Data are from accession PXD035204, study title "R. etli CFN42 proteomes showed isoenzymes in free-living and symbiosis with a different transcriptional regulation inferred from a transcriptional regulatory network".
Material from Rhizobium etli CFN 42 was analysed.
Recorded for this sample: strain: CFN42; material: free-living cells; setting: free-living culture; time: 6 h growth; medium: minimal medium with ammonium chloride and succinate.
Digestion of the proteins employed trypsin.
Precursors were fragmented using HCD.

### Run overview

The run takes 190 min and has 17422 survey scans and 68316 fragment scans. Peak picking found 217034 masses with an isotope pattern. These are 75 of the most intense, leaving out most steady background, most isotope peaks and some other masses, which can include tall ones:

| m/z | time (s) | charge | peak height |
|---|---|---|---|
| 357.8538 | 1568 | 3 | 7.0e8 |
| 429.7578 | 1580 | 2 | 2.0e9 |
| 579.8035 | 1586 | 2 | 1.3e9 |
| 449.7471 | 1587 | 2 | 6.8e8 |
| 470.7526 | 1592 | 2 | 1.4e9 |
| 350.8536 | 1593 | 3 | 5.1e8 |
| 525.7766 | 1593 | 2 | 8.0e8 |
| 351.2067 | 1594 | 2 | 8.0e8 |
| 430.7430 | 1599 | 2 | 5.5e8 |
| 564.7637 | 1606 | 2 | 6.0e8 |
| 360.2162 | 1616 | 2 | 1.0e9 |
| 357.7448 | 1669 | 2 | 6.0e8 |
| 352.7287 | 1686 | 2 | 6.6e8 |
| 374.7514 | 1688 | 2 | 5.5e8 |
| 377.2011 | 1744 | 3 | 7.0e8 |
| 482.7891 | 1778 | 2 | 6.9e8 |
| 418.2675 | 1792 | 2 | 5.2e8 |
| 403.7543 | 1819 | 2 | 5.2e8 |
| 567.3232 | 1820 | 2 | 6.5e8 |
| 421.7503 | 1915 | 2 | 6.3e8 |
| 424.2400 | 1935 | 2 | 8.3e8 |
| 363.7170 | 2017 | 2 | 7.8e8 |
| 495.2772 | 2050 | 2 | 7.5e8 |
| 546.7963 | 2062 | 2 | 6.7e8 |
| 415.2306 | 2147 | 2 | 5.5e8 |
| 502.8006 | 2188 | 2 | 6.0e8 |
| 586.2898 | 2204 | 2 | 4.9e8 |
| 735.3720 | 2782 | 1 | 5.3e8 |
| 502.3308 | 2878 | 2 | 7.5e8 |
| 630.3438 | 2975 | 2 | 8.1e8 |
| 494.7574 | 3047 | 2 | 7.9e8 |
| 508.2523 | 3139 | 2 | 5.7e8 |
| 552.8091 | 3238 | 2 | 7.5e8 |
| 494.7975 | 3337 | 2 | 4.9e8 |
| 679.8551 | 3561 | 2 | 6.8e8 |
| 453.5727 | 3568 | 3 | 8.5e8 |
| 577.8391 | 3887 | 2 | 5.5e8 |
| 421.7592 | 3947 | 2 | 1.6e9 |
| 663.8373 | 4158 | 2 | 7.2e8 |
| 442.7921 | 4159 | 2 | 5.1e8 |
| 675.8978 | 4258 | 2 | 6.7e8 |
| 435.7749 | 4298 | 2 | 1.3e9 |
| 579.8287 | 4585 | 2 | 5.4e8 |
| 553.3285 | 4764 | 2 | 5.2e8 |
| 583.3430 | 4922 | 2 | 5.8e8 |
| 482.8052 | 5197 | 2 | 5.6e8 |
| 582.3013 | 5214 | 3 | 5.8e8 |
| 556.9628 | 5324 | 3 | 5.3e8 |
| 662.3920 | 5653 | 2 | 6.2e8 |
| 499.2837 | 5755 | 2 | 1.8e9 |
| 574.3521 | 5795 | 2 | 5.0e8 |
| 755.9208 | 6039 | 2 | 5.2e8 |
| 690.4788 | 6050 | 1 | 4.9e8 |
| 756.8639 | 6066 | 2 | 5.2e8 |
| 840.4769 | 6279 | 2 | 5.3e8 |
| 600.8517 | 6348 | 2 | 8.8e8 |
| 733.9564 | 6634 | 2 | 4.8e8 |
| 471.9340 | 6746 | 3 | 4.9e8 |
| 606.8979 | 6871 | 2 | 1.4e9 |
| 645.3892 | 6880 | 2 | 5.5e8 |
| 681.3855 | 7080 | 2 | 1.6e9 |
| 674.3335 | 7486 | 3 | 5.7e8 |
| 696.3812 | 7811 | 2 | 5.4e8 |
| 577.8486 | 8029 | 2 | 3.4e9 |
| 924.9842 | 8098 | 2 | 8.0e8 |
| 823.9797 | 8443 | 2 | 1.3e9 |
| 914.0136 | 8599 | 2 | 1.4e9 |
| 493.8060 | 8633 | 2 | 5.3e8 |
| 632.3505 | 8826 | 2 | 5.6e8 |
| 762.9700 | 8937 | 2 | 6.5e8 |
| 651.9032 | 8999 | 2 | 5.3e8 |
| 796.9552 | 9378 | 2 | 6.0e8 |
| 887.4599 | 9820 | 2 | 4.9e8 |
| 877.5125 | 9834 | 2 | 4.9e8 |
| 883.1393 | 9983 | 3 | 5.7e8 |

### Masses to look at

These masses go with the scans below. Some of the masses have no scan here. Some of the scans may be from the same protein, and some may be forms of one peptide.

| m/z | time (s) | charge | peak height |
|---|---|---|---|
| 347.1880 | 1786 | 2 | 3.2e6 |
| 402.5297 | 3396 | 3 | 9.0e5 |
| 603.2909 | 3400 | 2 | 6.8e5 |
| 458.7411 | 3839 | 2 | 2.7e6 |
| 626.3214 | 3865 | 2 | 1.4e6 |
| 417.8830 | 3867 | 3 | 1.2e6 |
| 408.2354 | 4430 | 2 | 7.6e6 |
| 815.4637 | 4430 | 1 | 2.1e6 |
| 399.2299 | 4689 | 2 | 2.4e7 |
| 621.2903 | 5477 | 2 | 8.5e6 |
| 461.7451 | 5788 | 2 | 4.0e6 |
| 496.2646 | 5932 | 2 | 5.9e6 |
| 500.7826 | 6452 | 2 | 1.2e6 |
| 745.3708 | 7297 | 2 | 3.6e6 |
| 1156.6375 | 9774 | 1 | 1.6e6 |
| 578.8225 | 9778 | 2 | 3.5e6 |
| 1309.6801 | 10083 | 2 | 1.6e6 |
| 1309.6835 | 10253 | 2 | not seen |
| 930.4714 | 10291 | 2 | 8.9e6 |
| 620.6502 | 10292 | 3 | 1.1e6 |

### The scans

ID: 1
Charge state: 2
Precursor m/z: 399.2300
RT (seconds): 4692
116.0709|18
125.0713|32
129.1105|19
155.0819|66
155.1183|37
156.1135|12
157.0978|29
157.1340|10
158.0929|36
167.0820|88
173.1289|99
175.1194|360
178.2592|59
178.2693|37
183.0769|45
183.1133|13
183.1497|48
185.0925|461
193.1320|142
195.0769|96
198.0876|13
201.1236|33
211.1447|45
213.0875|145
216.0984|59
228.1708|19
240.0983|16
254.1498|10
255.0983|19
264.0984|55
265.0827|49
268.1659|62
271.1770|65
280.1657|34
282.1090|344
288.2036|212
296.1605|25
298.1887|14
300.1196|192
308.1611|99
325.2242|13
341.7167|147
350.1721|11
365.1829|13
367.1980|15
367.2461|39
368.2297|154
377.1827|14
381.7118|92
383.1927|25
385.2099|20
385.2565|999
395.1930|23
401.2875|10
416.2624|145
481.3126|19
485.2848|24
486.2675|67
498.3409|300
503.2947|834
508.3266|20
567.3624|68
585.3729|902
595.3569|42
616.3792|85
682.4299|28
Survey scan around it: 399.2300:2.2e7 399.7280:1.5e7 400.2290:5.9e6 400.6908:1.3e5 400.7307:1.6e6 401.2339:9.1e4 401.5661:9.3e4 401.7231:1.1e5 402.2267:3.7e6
Peptide: DPSLPIR (confidence 50%); alternatively DPSLPLR (confidence 50%)
From: methylmalonate-semialdehyde dehydrogenase (CoA acylating) (iolA, Q2KC91)
Assignments for the leading candidate: 175.1194 is y1, 288.2036 is y2, 385.2565 is y3, 498.3409 is y4, 585.3729 is y5, 682.4299 is y6, 341.7167 is y6^2, 213.0875 is b2, 300.1196 is b3, 158.0929 is y1-NH3, 271.1770 is y2-NH3, 367.2461 is y3-H2O, 368.2297 is y3-NH3, 481.3126 is y4-NH3, 567.3624 is y5-H2O, 195.0769 is b2-H2O, 282.1090 is b3-H2O, 395.1930 is b4-H2O, 185.0925 is a2, 173.1289 is int. SL-CO, 183.1133 is int. SL-H2O, 183.1497 is int. LP-CO, 201.1236 is int. SL, 211.1447 is int. LP

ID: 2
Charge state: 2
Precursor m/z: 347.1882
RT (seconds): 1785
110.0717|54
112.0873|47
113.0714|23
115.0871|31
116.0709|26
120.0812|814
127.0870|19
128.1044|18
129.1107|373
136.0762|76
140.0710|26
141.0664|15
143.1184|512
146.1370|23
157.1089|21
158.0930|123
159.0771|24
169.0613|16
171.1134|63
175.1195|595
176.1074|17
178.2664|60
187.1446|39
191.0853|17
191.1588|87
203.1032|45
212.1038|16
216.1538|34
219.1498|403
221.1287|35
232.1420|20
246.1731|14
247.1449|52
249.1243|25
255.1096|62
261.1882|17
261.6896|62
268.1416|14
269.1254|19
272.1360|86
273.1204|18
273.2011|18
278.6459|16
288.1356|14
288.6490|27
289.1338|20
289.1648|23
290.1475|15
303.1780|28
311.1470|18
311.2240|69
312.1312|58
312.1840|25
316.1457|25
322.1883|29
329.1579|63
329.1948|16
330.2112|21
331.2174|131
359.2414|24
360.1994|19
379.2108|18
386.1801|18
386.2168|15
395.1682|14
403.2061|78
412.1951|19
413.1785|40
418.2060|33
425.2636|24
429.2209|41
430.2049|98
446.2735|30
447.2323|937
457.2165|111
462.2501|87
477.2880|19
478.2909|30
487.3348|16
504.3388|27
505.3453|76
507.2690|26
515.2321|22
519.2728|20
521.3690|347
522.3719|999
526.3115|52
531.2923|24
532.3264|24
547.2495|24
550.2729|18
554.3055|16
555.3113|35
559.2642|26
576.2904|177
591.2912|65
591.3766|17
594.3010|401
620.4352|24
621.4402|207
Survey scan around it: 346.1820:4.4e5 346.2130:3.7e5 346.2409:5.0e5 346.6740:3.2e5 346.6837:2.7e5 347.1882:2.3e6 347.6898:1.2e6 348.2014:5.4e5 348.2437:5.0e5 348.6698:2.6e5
Peptide: VASFGGR (confidence 35%)
From: Probable oxidoreductase protein (RHE_PE00367, Q2K106), if the peptide is right
Assignments: 175.1195 is y1, 232.1420 is y2, 289.1648 is y3, 594.3010 is y6, 171.1134 is b2, 157.1089 is y1-H2O, 158.0930 is y1-NH3, 272.1360 is y3-NH3, 576.2904 is y6-H2O, 288.6490 is y6-H2O^2, 143.1184 is a2, 112.0873 is immonium R-NH3, 120.0812 is immonium F

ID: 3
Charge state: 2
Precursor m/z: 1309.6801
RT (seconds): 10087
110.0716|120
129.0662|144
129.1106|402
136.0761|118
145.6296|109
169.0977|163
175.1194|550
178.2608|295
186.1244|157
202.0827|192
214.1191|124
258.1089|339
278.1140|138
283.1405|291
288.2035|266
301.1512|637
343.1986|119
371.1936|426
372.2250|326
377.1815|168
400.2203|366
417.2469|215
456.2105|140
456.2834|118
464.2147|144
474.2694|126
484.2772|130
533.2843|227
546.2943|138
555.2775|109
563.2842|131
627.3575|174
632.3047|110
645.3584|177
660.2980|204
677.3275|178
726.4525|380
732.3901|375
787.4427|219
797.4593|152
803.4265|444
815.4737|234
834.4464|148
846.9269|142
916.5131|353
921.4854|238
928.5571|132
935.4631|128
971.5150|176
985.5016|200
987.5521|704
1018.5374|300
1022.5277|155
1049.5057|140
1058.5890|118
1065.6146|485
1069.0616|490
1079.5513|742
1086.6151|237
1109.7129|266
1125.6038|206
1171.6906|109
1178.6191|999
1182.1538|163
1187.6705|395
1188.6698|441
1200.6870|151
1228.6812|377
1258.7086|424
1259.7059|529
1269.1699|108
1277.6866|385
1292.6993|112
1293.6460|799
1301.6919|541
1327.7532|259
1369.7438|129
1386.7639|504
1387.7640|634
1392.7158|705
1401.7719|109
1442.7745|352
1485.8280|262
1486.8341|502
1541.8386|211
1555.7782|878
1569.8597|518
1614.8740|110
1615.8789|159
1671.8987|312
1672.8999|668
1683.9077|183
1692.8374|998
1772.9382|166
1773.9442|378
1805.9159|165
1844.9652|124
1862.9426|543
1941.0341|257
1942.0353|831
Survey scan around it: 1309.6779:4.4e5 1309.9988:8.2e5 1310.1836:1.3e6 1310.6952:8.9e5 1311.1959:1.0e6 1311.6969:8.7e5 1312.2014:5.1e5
Peptide: VSNVYNPATGEVQATVALASVEELR as its M+1 isotope (confidence 99%)
From: methylmalonate-semialdehyde dehydrogenase (CoA acylating) (iolA, Q2KC91)
Assignments: 175.1194 is y1, 288.2035 is y2, 417.2469 is y3, 546.2943 is y4, 645.3584 is y5, 732.3901 is y6, 803.4265 is y7, 916.5131 is y8, 987.5521 is y9, 1086.6151 is y10, 1187.6705 is y11, 1258.7086 is y12, 1386.7639 is y13, 1485.8280 is y14, 1614.8740 is y15, 1671.8987 is y16, 1772.9382 is y17, 1941.0341 is y19, 301.1512 is b3, 400.2203 is b4, 563.2842 is b5, 677.3275 is b6, 1369.7438 is y13-NH3, 169.0977 is b2-H2O, 283.1405 is b3-H2O, 660.2980 is b6-NH3, 372.2250 is a4, 343.1986 is int. ATVA, 377.1815 is int. NVY, 456.2105 is int. PATGE, 464.2147 is int. SNVY, 555.2775 is int. PATGEV, 136.0761 is immonium Y, 1188.6698 is y11 iso1, 1259.7059 is y12 iso1, 1387.7640 is y13 iso1, 1486.8341 is y14 iso1, 1615.8789 is y15 iso1, 1672.8999 is y16 iso1, 1773.9442 is y17 iso1, 1942.0353 is y19 iso1

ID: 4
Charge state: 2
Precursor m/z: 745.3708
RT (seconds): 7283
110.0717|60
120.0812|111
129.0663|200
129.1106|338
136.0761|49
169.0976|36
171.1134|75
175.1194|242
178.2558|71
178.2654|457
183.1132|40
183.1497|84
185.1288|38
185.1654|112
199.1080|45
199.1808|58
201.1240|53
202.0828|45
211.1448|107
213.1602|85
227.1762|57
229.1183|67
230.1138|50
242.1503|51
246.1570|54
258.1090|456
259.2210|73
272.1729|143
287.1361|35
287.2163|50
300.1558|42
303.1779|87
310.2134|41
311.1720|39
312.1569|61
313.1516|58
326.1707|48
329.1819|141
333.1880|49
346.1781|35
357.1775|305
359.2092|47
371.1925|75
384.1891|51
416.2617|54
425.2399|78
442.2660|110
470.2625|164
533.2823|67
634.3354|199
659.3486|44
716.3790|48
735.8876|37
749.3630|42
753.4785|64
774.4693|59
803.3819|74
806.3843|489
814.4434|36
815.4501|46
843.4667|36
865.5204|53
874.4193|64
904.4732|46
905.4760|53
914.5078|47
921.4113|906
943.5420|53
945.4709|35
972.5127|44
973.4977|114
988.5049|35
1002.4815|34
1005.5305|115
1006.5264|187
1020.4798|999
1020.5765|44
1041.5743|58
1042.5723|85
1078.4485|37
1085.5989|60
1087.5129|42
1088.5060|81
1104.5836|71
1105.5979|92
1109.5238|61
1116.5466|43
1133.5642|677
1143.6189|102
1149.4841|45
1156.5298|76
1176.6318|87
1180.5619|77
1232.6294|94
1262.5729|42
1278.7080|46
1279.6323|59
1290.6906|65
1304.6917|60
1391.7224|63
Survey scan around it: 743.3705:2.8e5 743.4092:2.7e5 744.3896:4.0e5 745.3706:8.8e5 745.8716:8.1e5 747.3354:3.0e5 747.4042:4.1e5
Peptide: GAEVLVDGDSMLGAR (confidence 99%)
From: Acetyl-CoA synthetase protein (acsA1, Q2KCA1)
Assignments: 175.1194 is y1, 246.1570 is y2, 303.1779 is y3, 416.2617 is y4, 634.3354 is y6, 749.3630 is y7, 806.3843 is y8, 921.4113 is y9, 1020.4798 is y10, 1133.5642 is y11, 1232.6294 is y12, 129.0663 is b2, 258.1090 is b3, 357.1775 is b4, 470.2625 is b5, 1116.5466 is y11-NH3, 230.1138 is a3, 329.1819 is a4, 442.2660 is a5, 171.1134 is int. LG, 185.1654 is int. VL-CO, 201.1240 is int. EV-CO, 213.1602 is int. VL, 229.1183 is int. EV, 242.1503 is int. LGA, 300.1558 is int. AEV

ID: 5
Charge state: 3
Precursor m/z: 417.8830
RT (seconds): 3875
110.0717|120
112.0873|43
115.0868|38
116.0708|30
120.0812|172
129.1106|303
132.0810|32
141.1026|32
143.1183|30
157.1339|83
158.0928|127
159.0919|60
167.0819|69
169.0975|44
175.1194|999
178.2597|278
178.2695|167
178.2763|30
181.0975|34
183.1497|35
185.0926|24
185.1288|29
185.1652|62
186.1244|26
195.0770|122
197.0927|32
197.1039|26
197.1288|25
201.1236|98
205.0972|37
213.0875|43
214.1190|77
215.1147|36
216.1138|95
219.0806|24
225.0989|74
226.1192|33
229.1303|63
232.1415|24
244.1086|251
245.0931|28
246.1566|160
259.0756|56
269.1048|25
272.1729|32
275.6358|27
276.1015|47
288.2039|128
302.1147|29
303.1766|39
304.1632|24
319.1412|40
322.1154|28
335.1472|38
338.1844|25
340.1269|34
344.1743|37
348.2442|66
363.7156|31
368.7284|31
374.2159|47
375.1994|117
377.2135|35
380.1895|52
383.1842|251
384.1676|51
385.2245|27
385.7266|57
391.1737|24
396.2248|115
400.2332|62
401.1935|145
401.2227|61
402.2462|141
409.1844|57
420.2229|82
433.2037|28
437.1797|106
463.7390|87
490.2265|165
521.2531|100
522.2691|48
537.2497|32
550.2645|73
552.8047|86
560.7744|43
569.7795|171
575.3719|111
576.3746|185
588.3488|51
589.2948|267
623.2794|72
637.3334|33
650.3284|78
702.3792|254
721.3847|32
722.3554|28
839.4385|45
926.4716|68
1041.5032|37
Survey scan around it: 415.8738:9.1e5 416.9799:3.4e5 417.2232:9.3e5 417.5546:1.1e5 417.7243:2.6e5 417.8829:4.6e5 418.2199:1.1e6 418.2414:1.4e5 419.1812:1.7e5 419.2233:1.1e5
Peptide: LPDSHLVDEAR (confidence 99%)
From: threonine-phosphate decarboxylase (cobC, Q2K7C7)
Assignments: 175.1194 is y1, 246.1566 is y2, 375.1994 is y3, 490.2265 is y4, 589.2948 is y5, 702.3792 is y6, 839.4385 is y7, 420.2229 is y7^2, 926.4716 is y8, 463.7390 is y8^2, 1041.5032 is y9, 521.2531 is y9^2, 569.7795 is y10^2, 380.1895 is y10^3, 550.2645 is b5, 275.6358 is b5^2, 158.0928 is y1-NH3, 229.1303 is y2-NH3, 560.7744 is y10-H2O^2, 183.1497 is a2, 522.2691 is a5, 322.1154 is int. DSH-H2O, 338.1844 is int. SHL, 340.1269 is int. DSH, 437.1797 is int. PDSH, 110.0717 is immonium H, 112.0873 is immonium R-NH3

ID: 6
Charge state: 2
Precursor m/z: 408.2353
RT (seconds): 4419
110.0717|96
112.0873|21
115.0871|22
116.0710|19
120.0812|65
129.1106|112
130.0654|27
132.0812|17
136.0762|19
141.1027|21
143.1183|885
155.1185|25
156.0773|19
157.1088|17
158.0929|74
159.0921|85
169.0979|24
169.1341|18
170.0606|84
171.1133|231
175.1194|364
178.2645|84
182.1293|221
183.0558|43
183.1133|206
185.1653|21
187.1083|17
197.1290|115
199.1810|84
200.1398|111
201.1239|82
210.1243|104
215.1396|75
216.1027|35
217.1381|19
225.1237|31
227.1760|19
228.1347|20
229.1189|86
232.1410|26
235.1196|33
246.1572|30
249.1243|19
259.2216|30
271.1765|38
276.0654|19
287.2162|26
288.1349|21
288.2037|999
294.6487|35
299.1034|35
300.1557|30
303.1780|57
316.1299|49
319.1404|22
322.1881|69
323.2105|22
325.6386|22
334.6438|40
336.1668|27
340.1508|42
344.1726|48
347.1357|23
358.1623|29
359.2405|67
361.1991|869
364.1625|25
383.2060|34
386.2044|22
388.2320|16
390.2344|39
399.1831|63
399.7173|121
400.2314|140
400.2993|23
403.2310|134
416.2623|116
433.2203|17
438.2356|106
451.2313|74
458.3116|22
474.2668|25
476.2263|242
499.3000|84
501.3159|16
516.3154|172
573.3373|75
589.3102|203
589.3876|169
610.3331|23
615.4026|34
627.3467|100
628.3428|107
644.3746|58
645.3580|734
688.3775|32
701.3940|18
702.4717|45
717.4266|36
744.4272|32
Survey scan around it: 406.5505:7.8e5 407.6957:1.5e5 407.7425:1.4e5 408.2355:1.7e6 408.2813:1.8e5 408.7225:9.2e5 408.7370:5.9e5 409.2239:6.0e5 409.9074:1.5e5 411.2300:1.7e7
Peptide: AVELDIR (confidence 95%)
From: ADP/GDP-polyphosphate phosphotransferase (RHE_CH00507, Q2KCW0)
Assignments: 175.1194 is y1, 288.2037 is y2, 403.2310 is y3, 516.3154 is y4, 645.3580 is y5, 744.4272 is y6, 171.1133 is b2, 300.1557 is b3, 157.1088 is y1-H2O, 158.0929 is y1-NH3, 271.1765 is y2-NH3, 386.2044 is y3-NH3, 627.3467 is y5-H2O, 143.1183 is a2, 201.1239 is int. VE-CO, 229.1189 is int. VE, 340.1508 is int. ELD-H2O, 358.1623 is int. ELD, 112.0873 is immonium R-NH3

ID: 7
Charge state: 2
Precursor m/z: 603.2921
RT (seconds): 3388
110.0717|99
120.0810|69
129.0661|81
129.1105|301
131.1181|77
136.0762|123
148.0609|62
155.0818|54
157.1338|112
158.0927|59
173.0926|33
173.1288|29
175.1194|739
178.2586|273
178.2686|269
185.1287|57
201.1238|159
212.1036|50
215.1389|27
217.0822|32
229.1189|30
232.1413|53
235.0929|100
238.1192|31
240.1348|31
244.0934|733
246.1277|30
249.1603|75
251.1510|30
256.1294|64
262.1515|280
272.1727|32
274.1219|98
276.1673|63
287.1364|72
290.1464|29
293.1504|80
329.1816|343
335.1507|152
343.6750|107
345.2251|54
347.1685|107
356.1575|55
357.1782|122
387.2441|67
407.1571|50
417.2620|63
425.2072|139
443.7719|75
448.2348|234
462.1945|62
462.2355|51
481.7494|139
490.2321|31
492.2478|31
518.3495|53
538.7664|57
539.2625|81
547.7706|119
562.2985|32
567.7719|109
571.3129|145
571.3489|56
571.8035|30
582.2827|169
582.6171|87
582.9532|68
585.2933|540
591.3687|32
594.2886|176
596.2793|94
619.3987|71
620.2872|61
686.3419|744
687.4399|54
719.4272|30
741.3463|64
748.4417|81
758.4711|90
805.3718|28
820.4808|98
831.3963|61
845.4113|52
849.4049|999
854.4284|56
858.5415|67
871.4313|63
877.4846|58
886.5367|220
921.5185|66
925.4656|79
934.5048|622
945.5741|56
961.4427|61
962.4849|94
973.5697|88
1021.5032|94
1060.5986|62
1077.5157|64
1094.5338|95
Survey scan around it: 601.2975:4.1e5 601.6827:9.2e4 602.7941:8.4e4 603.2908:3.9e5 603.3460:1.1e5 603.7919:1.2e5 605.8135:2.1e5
Peptide: AGDIYTHLC[+57.0215]R (confidence 99%)
From: threonine-phosphate decarboxylase (cobC, Q2K7C7)
Assignments: 175.1194 is y1, 335.1507 is y2, 448.2348 is y3, 585.2933 is y4, 686.3419 is y5, 343.6750 is y5^2, 849.4049 is y6, 425.2072 is y6^2, 962.4849 is y7, 481.7494 is y7^2, 1077.5157 is y8, 539.2625 is y8^2, 567.7719 is y9^2, 129.0661 is b2, 244.0934 is b3, 357.1782 is b4, 871.4313 is b8, 158.0927 is y1-NH3, 831.3963 is y6-H2O, 329.1816 is a4, 594.2886 is precursor-H2O^2, 201.1238 is int. DI-CO, 229.1189 is int. DI, 246.1277 is int. LC[+57.0215]-CO, 251.1510 is int. HL, 274.1219 is int. LC[+57.0215], 110.0717 is immonium H, 136.0762 is immonium Y

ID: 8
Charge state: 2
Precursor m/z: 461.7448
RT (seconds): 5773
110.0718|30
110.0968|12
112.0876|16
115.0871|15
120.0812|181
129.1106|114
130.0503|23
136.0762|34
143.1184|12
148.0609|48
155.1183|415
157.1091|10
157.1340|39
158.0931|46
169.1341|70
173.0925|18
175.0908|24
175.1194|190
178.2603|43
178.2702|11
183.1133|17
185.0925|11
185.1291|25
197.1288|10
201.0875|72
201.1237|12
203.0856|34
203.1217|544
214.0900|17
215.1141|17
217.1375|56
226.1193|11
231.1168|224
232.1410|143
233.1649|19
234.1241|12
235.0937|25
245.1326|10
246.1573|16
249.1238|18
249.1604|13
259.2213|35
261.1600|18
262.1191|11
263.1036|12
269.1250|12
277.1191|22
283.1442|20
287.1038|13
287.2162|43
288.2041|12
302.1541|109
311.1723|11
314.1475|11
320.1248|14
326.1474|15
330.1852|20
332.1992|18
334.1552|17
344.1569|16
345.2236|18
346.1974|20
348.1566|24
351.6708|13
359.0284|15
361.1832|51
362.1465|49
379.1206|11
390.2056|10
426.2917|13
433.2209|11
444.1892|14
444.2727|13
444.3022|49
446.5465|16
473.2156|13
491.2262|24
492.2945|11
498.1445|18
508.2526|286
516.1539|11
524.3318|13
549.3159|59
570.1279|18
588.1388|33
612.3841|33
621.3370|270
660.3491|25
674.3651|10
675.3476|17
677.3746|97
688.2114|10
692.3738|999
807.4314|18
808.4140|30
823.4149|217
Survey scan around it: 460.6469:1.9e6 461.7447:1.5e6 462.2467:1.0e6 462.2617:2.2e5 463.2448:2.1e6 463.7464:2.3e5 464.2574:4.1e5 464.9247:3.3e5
Peptide: VMALFEGR (confidence 99%)
From: ADP/GDP-polyphosphate phosphotransferase (RHE_CH00507, Q2KCW0)
Assignments: 175.1194 is y1, 232.1410 is y2, 361.1832 is y3, 508.2526 is y4, 621.3370 is y5, 311.1723 is y5^2, 692.3738 is y6, 823.4149 is y7, 231.1168 is b2, 302.1541 is b3, 157.1091 is y1-H2O, 158.0931 is y1-NH3, 215.1141 is y2-NH3, 344.1569 is y3-NH3, 491.2262 is y4-NH3, 674.3651 is y6-H2O, 675.3476 is y6-NH3, 203.1217 is a2, 157.1340 is int. AL-CO, 175.0908 is int. MA-CO, 185.1291 is int. AL, 203.0856 is int. MA, 233.1649 is int. LF-CO, 249.1238 is int. FE-CO, 261.1600 is int. LF, 277.1191 is int. FE, 332.1992 is int. ALF, 390.2056 is int. LFE, 112.0876 is immonium R-NH3, 120.0812 is immonium F
Probable co-eluting peptide: LMQGFGLR/2 at m/z 461.25, with 245.1326 is b2, 288.2041 is y2, 345.2236 is y3, 492.2945 is y4, 549.3159 is y5, 677.3746 is y6, 808.4140 is y7

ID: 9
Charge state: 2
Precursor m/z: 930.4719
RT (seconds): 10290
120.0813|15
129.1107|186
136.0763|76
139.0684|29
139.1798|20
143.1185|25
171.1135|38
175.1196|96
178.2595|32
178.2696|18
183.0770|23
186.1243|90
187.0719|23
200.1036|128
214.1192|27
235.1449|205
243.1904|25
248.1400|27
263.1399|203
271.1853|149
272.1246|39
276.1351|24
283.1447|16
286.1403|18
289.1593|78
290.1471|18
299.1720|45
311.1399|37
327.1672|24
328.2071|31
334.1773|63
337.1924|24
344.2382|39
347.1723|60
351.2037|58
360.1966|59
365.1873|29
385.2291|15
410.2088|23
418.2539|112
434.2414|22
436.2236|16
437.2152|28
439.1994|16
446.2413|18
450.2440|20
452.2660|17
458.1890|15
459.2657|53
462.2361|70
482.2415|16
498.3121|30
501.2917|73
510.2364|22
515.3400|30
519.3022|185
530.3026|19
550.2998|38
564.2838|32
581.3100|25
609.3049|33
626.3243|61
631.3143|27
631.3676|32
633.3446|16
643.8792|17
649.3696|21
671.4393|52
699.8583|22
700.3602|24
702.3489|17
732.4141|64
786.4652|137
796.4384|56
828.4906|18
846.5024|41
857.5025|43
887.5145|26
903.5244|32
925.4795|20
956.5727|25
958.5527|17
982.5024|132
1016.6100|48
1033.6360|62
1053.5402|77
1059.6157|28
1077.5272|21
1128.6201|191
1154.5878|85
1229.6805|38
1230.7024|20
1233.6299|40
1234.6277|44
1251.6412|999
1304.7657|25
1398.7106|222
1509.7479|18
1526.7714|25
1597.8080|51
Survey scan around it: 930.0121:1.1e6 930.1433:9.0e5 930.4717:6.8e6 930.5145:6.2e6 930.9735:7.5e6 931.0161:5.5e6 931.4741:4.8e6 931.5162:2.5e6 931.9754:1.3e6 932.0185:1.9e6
Peptide: YVAQFPTAGEFVLFDR (confidence 99%)
From: ADP/GDP-polyphosphate phosphotransferase (RHE_CH00507, Q2KCW0)
Assignments: 175.1196 is y1, 290.1471 is y2, 437.2152 is y3, 550.2998 is y4, 649.3696 is y5, 796.4384 is y6, 925.4795 is y7, 982.5024 is y8, 1053.5402 is y9, 1154.5878 is y10, 1251.6412 is y11, 626.3243 is y11^2, 1398.7106 is y12, 699.8583 is y12^2, 1526.7714 is y13, 1597.8080 is y14, 263.1399 is b2, 334.1773 is b3, 462.2361 is b4, 609.3049 is b5, 1233.6299 is y11-H2O, 1509.7479 is y13-NH3, 235.1449 is a2, 434.2414 is a4, 581.3100 is a5, 143.1185 is int. VA-CO, 171.1135 is int. VA, 187.0719 is int. GE, 200.1036 is int. AQ, 248.1400 is int. QF-CO, 276.1351 is int. QF, 299.1720 is int. VAQ, 327.1672 is int. PTAG, 347.1723 is int. AQF, 446.2413 is int. VAQF, 120.0813 is immonium F, 136.0763 is immonium Y, 700.3602 is y12^2 iso1, 1234.6277 is y11-H2O iso1

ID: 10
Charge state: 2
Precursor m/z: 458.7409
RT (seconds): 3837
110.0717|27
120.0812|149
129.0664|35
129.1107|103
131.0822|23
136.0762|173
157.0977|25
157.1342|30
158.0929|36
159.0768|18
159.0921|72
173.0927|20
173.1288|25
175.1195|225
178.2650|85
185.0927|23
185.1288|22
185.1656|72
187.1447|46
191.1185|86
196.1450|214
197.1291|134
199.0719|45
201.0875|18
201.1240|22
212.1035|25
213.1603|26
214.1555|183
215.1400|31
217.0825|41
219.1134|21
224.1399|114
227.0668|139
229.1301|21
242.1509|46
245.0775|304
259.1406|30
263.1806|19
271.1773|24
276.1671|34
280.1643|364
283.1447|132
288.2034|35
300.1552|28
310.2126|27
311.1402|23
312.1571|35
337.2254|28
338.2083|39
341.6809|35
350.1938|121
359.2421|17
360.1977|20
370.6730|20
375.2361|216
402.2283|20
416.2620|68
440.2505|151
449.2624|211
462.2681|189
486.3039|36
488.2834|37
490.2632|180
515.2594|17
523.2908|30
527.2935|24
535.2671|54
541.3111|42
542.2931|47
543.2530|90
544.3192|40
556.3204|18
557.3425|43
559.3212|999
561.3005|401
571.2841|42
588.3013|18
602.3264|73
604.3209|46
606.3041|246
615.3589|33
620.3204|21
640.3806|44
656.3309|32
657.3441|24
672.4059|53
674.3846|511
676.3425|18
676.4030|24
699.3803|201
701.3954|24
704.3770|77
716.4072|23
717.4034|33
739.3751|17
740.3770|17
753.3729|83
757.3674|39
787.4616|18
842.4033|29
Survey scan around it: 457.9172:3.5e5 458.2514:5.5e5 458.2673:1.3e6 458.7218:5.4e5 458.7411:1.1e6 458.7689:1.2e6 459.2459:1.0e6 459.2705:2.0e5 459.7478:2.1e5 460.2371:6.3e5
Peptide: EDIPSSLR (confidence 99%)
From: Hypothetical conserved protein (RHE_CH01438, Q2KA95)
Assignments: 175.1195 is y1, 288.2034 is y2, 375.2361 is y3, 462.2681 is y4, 559.3212 is y5, 280.1643 is y5^2, 672.4059 is y6, 245.0775 is b2, 158.0929 is y1-NH3, 271.1773 is y2-NH3, 541.3111 is y5-H2O, 542.2931 is y5-NH3, 227.0668 is b2-H2O, 217.0825 is a2

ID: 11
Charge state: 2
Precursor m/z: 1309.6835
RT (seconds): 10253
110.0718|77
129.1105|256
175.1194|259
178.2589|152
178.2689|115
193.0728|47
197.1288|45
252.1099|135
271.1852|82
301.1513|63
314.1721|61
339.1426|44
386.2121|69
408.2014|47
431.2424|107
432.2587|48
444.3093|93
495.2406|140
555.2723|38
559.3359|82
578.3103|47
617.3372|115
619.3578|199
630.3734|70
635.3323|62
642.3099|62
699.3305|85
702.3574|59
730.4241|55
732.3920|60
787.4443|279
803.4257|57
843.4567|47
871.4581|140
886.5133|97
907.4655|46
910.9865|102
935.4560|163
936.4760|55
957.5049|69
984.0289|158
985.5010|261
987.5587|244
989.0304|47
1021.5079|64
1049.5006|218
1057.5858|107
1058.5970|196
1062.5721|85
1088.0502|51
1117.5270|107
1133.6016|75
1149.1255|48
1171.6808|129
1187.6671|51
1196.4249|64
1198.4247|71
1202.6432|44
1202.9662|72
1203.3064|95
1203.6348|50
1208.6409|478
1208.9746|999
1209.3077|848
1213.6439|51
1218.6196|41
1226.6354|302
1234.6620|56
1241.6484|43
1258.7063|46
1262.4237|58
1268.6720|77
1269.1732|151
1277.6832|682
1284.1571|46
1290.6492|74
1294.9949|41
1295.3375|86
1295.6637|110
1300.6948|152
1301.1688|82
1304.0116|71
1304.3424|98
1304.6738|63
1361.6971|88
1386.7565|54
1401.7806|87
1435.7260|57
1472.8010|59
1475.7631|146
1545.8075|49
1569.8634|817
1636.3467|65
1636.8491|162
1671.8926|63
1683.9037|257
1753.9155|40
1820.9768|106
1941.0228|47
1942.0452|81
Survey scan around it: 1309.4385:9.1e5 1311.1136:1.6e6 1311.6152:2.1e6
Peptide: VSNVYNPATGEVQATVALASVEELR as its M+1 isotope (confidence 90%)
From: methylmalonate-semialdehyde dehydrogenase (CoA acylating) (iolA, Q2KC91)
Assignments: 175.1194 is y1, 732.3920 is y6, 803.4257 is y7, 987.5587 is y9, 1187.6671 is y11, 1258.7063 is y12, 1386.7565 is y13, 1671.8926 is y16, 1941.0228 is y19, 301.1513 is b3

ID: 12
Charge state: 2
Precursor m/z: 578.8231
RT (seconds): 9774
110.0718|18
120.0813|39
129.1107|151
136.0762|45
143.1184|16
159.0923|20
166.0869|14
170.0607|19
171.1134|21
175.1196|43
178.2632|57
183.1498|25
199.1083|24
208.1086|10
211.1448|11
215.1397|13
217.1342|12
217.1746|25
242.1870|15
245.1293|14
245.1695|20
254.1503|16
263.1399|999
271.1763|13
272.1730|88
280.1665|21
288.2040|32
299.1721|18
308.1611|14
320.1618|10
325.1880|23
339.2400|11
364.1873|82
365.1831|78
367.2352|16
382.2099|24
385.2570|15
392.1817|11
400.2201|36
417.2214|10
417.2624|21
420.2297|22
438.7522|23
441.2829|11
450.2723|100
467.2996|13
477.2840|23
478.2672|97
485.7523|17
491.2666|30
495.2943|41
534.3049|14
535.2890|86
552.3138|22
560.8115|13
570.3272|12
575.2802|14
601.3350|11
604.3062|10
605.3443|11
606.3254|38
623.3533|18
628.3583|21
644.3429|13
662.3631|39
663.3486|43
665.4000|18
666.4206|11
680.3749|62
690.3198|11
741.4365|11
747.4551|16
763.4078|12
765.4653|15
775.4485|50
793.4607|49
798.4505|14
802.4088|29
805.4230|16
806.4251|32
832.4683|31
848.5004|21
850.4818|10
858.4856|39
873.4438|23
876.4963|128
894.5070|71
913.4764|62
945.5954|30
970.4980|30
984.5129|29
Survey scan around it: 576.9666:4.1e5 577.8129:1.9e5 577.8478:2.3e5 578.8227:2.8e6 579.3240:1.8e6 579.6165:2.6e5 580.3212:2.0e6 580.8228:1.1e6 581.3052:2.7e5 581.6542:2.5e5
Peptide: QPVGIGAGITPF (confidence 99%)
From: methylmalonate-semialdehyde dehydrogenase (CoA acylating) (iolA, Q2KC91)
Assignments: 166.0869 is y1, 263.1399 is y2, 364.1873 is y3, 325.1880 is b3, 382.2099 is b4, 495.2943 is b5, 552.3138 is b6, 623.3533 is b7, 680.3749 is b8, 793.4607 is b9, 894.5070 is b10, 245.1293 is y2-H2O, 644.3429 is y7-H2O, 208.1086 is b2-H2O, 308.1611 is b3-NH3, 365.1831 is b4-NH3, 477.2840 is b5-H2O, 478.2672 is b5-NH3, 534.3049 is b6-H2O, 535.2890 is b6-NH3, 605.3443 is b7-H2O, 606.3254 is b7-NH3, 663.3486 is b8-NH3, 876.4963 is b10-H2O, 467.2996 is a5, 765.4653 is a9, 143.1184 is int. GI-CO, 171.1134 is int. GI, 199.1083 is int. TP, 215.1397 is int. IT, 254.1503 is int. PVG, 299.1721 is int. GIGA, 367.2352 is int. PVGI, 120.0813 is immonium F

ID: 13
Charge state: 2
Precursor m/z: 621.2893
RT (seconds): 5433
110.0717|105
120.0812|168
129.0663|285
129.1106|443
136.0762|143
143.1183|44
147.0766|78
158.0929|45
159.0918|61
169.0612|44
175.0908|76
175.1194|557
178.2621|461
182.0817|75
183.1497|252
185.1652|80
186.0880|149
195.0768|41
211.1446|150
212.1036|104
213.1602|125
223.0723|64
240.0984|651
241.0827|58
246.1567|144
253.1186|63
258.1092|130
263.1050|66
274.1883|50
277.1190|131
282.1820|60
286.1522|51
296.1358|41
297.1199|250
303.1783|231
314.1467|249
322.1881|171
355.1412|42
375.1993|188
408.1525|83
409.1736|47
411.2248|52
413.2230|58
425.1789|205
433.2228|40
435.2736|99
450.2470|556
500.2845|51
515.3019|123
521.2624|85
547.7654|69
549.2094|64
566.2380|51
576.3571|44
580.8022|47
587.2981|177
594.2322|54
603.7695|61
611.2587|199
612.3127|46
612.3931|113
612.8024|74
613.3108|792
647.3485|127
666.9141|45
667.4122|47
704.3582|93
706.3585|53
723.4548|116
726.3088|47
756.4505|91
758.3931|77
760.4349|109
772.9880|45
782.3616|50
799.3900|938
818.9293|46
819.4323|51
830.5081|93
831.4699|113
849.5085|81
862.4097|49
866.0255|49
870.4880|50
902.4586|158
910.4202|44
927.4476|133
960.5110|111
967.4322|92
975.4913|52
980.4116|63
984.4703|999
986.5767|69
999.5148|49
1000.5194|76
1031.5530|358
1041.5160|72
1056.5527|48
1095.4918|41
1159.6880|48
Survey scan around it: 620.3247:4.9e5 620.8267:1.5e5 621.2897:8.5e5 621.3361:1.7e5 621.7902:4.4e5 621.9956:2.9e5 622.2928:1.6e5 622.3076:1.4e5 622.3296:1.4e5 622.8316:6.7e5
Peptide: EQGQWYFQR (confidence 99%)
From: ADP/GDP-polyphosphate phosphotransferase (RHE_CH00507, Q2KCW0)
Assignments: 175.1194 is y1, 303.1783 is y2, 450.2470 is y3, 613.3108 is y4, 799.3900 is y5, 927.4476 is y6, 984.4703 is y7, 258.1092 is b2, 158.0929 is y1-NH3, 286.1522 is y2-NH3, 433.2228 is y3-NH3, 782.3616 is y5-NH3, 910.4202 is y6-NH3, 240.0984 is b2-H2O, 241.0827 is b2-NH3, 297.1199 is b3-H2O, 425.1789 is b4-H2O, 611.2587 is b5-H2O, 186.0880 is int. QG, 314.1467 is int. QGQ, 120.0812 is immonium F, 136.0762 is immonium Y, 159.0918 is immonium W

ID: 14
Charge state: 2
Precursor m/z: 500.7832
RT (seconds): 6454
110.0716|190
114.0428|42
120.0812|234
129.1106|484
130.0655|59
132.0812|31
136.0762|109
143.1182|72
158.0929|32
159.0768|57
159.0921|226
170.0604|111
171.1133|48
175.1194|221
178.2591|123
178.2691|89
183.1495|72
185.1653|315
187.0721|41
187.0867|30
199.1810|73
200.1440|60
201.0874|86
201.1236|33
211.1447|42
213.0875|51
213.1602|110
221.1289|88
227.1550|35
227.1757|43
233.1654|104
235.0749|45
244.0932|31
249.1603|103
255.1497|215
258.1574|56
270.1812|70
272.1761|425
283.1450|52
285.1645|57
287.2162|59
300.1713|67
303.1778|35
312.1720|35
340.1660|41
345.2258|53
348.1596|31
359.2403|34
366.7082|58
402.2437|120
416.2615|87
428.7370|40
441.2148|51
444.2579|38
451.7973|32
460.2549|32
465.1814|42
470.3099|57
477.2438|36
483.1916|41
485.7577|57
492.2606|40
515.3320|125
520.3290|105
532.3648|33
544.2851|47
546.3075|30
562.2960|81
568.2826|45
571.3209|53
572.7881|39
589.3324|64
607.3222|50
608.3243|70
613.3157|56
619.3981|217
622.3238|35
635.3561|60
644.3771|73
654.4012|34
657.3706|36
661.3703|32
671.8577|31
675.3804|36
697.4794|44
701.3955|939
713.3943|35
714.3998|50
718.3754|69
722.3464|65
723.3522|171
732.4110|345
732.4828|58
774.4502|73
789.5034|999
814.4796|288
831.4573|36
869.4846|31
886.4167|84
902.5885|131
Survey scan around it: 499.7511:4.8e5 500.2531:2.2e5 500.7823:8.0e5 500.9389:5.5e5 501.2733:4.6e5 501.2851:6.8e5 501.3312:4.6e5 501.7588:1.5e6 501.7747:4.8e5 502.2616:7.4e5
Peptide: WLGEVLQR (confidence 99%)
From: threonine-phosphate decarboxylase (cobC, Q2K7C7)
Assignments: 175.1194 is y1, 303.1778 is y2, 416.2615 is y3, 515.3320 is y4, 644.3771 is y5, 701.3955 is y6, 814.4796 is y7, 300.1713 is b2, 158.0929 is y1-NH3, 272.1761 is a2, 159.0921 is immonium W

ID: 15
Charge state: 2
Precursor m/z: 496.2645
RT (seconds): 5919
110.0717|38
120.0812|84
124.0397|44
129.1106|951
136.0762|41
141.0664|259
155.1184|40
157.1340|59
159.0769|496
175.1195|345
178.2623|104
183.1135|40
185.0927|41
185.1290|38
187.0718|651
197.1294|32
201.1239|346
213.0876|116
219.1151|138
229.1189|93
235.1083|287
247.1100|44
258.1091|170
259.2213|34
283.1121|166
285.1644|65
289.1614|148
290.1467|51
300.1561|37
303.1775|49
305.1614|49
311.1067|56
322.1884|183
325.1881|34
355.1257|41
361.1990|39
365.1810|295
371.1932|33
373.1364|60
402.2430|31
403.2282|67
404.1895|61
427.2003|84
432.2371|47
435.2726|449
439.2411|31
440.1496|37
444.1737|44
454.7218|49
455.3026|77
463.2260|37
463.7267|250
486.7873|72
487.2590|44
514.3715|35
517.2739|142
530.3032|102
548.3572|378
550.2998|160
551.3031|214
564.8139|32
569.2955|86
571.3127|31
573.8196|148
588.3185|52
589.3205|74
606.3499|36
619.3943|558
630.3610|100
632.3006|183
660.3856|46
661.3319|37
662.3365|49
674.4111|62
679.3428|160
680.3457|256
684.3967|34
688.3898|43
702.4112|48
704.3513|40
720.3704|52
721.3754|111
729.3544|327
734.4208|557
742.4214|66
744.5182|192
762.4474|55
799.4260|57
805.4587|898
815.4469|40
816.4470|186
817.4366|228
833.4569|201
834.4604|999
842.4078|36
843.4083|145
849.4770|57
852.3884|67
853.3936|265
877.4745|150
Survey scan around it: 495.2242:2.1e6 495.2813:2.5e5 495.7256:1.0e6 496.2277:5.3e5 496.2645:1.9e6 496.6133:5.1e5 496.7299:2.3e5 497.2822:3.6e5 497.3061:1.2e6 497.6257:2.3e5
Peptide: GEADAIIFR (confidence 99%)
From: Acetyl-CoA synthetase protein (acsA1, Q2KCA1)
Assignments: 175.1195 is y1, 322.1884 is y2, 435.2726 is y3, 548.3572 is y4, 619.3943 is y5, 734.4208 is y6, 805.4587 is y7, 187.0718 is b2, 258.1091 is b3, 373.1364 is b4, 444.1737 is b5, 305.1614 is y2-NH3, 355.1257 is b4-H2O, 159.0769 is a2, 487.2590 is precursor-H2O^2, 300.1561 is int. DAI, 371.1932 is int. ADAI, 120.0812 is immonium F
Probable co-eluting peptide: M[+15.9949]YEFLDR/2 at m/z 495.22, with 290.1467 is y2, 311.1067 is b2, 403.2282 is y3, 440.1496 is b3, 550.2998 is y4, 679.3428 is y5, 842.4078 is y6

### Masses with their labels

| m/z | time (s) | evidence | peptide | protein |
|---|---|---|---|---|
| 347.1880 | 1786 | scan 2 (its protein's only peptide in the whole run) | VASFGGR (only a guess) | Probable oxidoreductase protein (Q2K106), if the peptide is right (rests on one peptide) |
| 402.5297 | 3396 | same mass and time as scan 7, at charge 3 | AGDIYTHLC[+57.0215]R | cobC |
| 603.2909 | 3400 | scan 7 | AGDIYTHLC[+57.0215]R | cobC |
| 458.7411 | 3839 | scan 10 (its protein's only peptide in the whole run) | EDIPSSLR | Hypothetical conserved protein (Q2KA95) (rests on one peptide) |
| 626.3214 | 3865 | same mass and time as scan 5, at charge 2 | LPDSHLVDEAR | cobC |
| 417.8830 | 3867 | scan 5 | LPDSHLVDEAR | cobC |
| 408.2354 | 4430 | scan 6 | AVELDIR | ADP/GDP-polyphosphate phosphotransferase (Q2KCW0) |
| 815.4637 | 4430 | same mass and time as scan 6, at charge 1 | AVELDIR | ADP/GDP-polyphosphate phosphotransferase (Q2KCW0) |
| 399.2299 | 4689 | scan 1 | DPSLPIR (I or L uncertain) | iolA |
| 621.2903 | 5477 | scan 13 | EQGQWYFQR | ADP/GDP-polyphosphate phosphotransferase (Q2KCW0) |
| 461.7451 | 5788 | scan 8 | VMALFEGR | ADP/GDP-polyphosphate phosphotransferase (Q2KCW0) |
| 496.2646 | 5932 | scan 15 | GEADAIIFR | acsA1 |
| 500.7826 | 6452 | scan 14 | WLGEVLQR | cobC |
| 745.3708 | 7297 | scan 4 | GAEVLVDGDSMLGAR | acsA1 |
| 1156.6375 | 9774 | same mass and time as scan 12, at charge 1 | QPVGIGAGITPF | iolA |
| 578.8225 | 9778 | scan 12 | QPVGIGAGITPF | iolA |
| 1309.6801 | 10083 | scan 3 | VSNVYNPATGEVQATVALASVEELR as its M+1 isotope | iolA |
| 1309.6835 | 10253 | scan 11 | VSNVYNPATGEVQATVALASVEELR as its M+1 isotope | iolA |
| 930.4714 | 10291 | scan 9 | YVAQFPTAGEFVLFDR | ADP/GDP-polyphosphate phosphotransferase (Q2KCW0) |
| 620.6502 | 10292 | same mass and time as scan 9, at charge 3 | YVAQFPTAGEFVLFDR | ADP/GDP-polyphosphate phosphotransferase (Q2KCW0) |

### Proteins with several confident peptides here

- Scans 1, 3, 11 and 12: 3 peptides of methylmalonate-semialdehyde dehydrogenase (CoA acylating) (iolA, Q2KC91). These scans cover residues 20-44, 138-149 and 178-184 of its 498 residues.
- Scans 4 and 15: 2 peptides of Acetyl-CoA synthetase protein (acsA1, Q2KCA1). These scans cover residues 67-81 and 99-107 of its 650 residues.
- Scans 5, 7 and 14: 3 peptides of threonine-phosphate decarboxylase (cobC, Q2K7C7). These scans cover residues 50-60, 288-297 and 325-332 of its 335 residues.
- Scans 6, 8, 9 and 13: 4 peptides of ADP/GDP-polyphosphate phosphotransferase (RHE_CH00507, Q2KCW0). These scans cover residues 9-15, 78-85 and 118-142 of its 293 residues.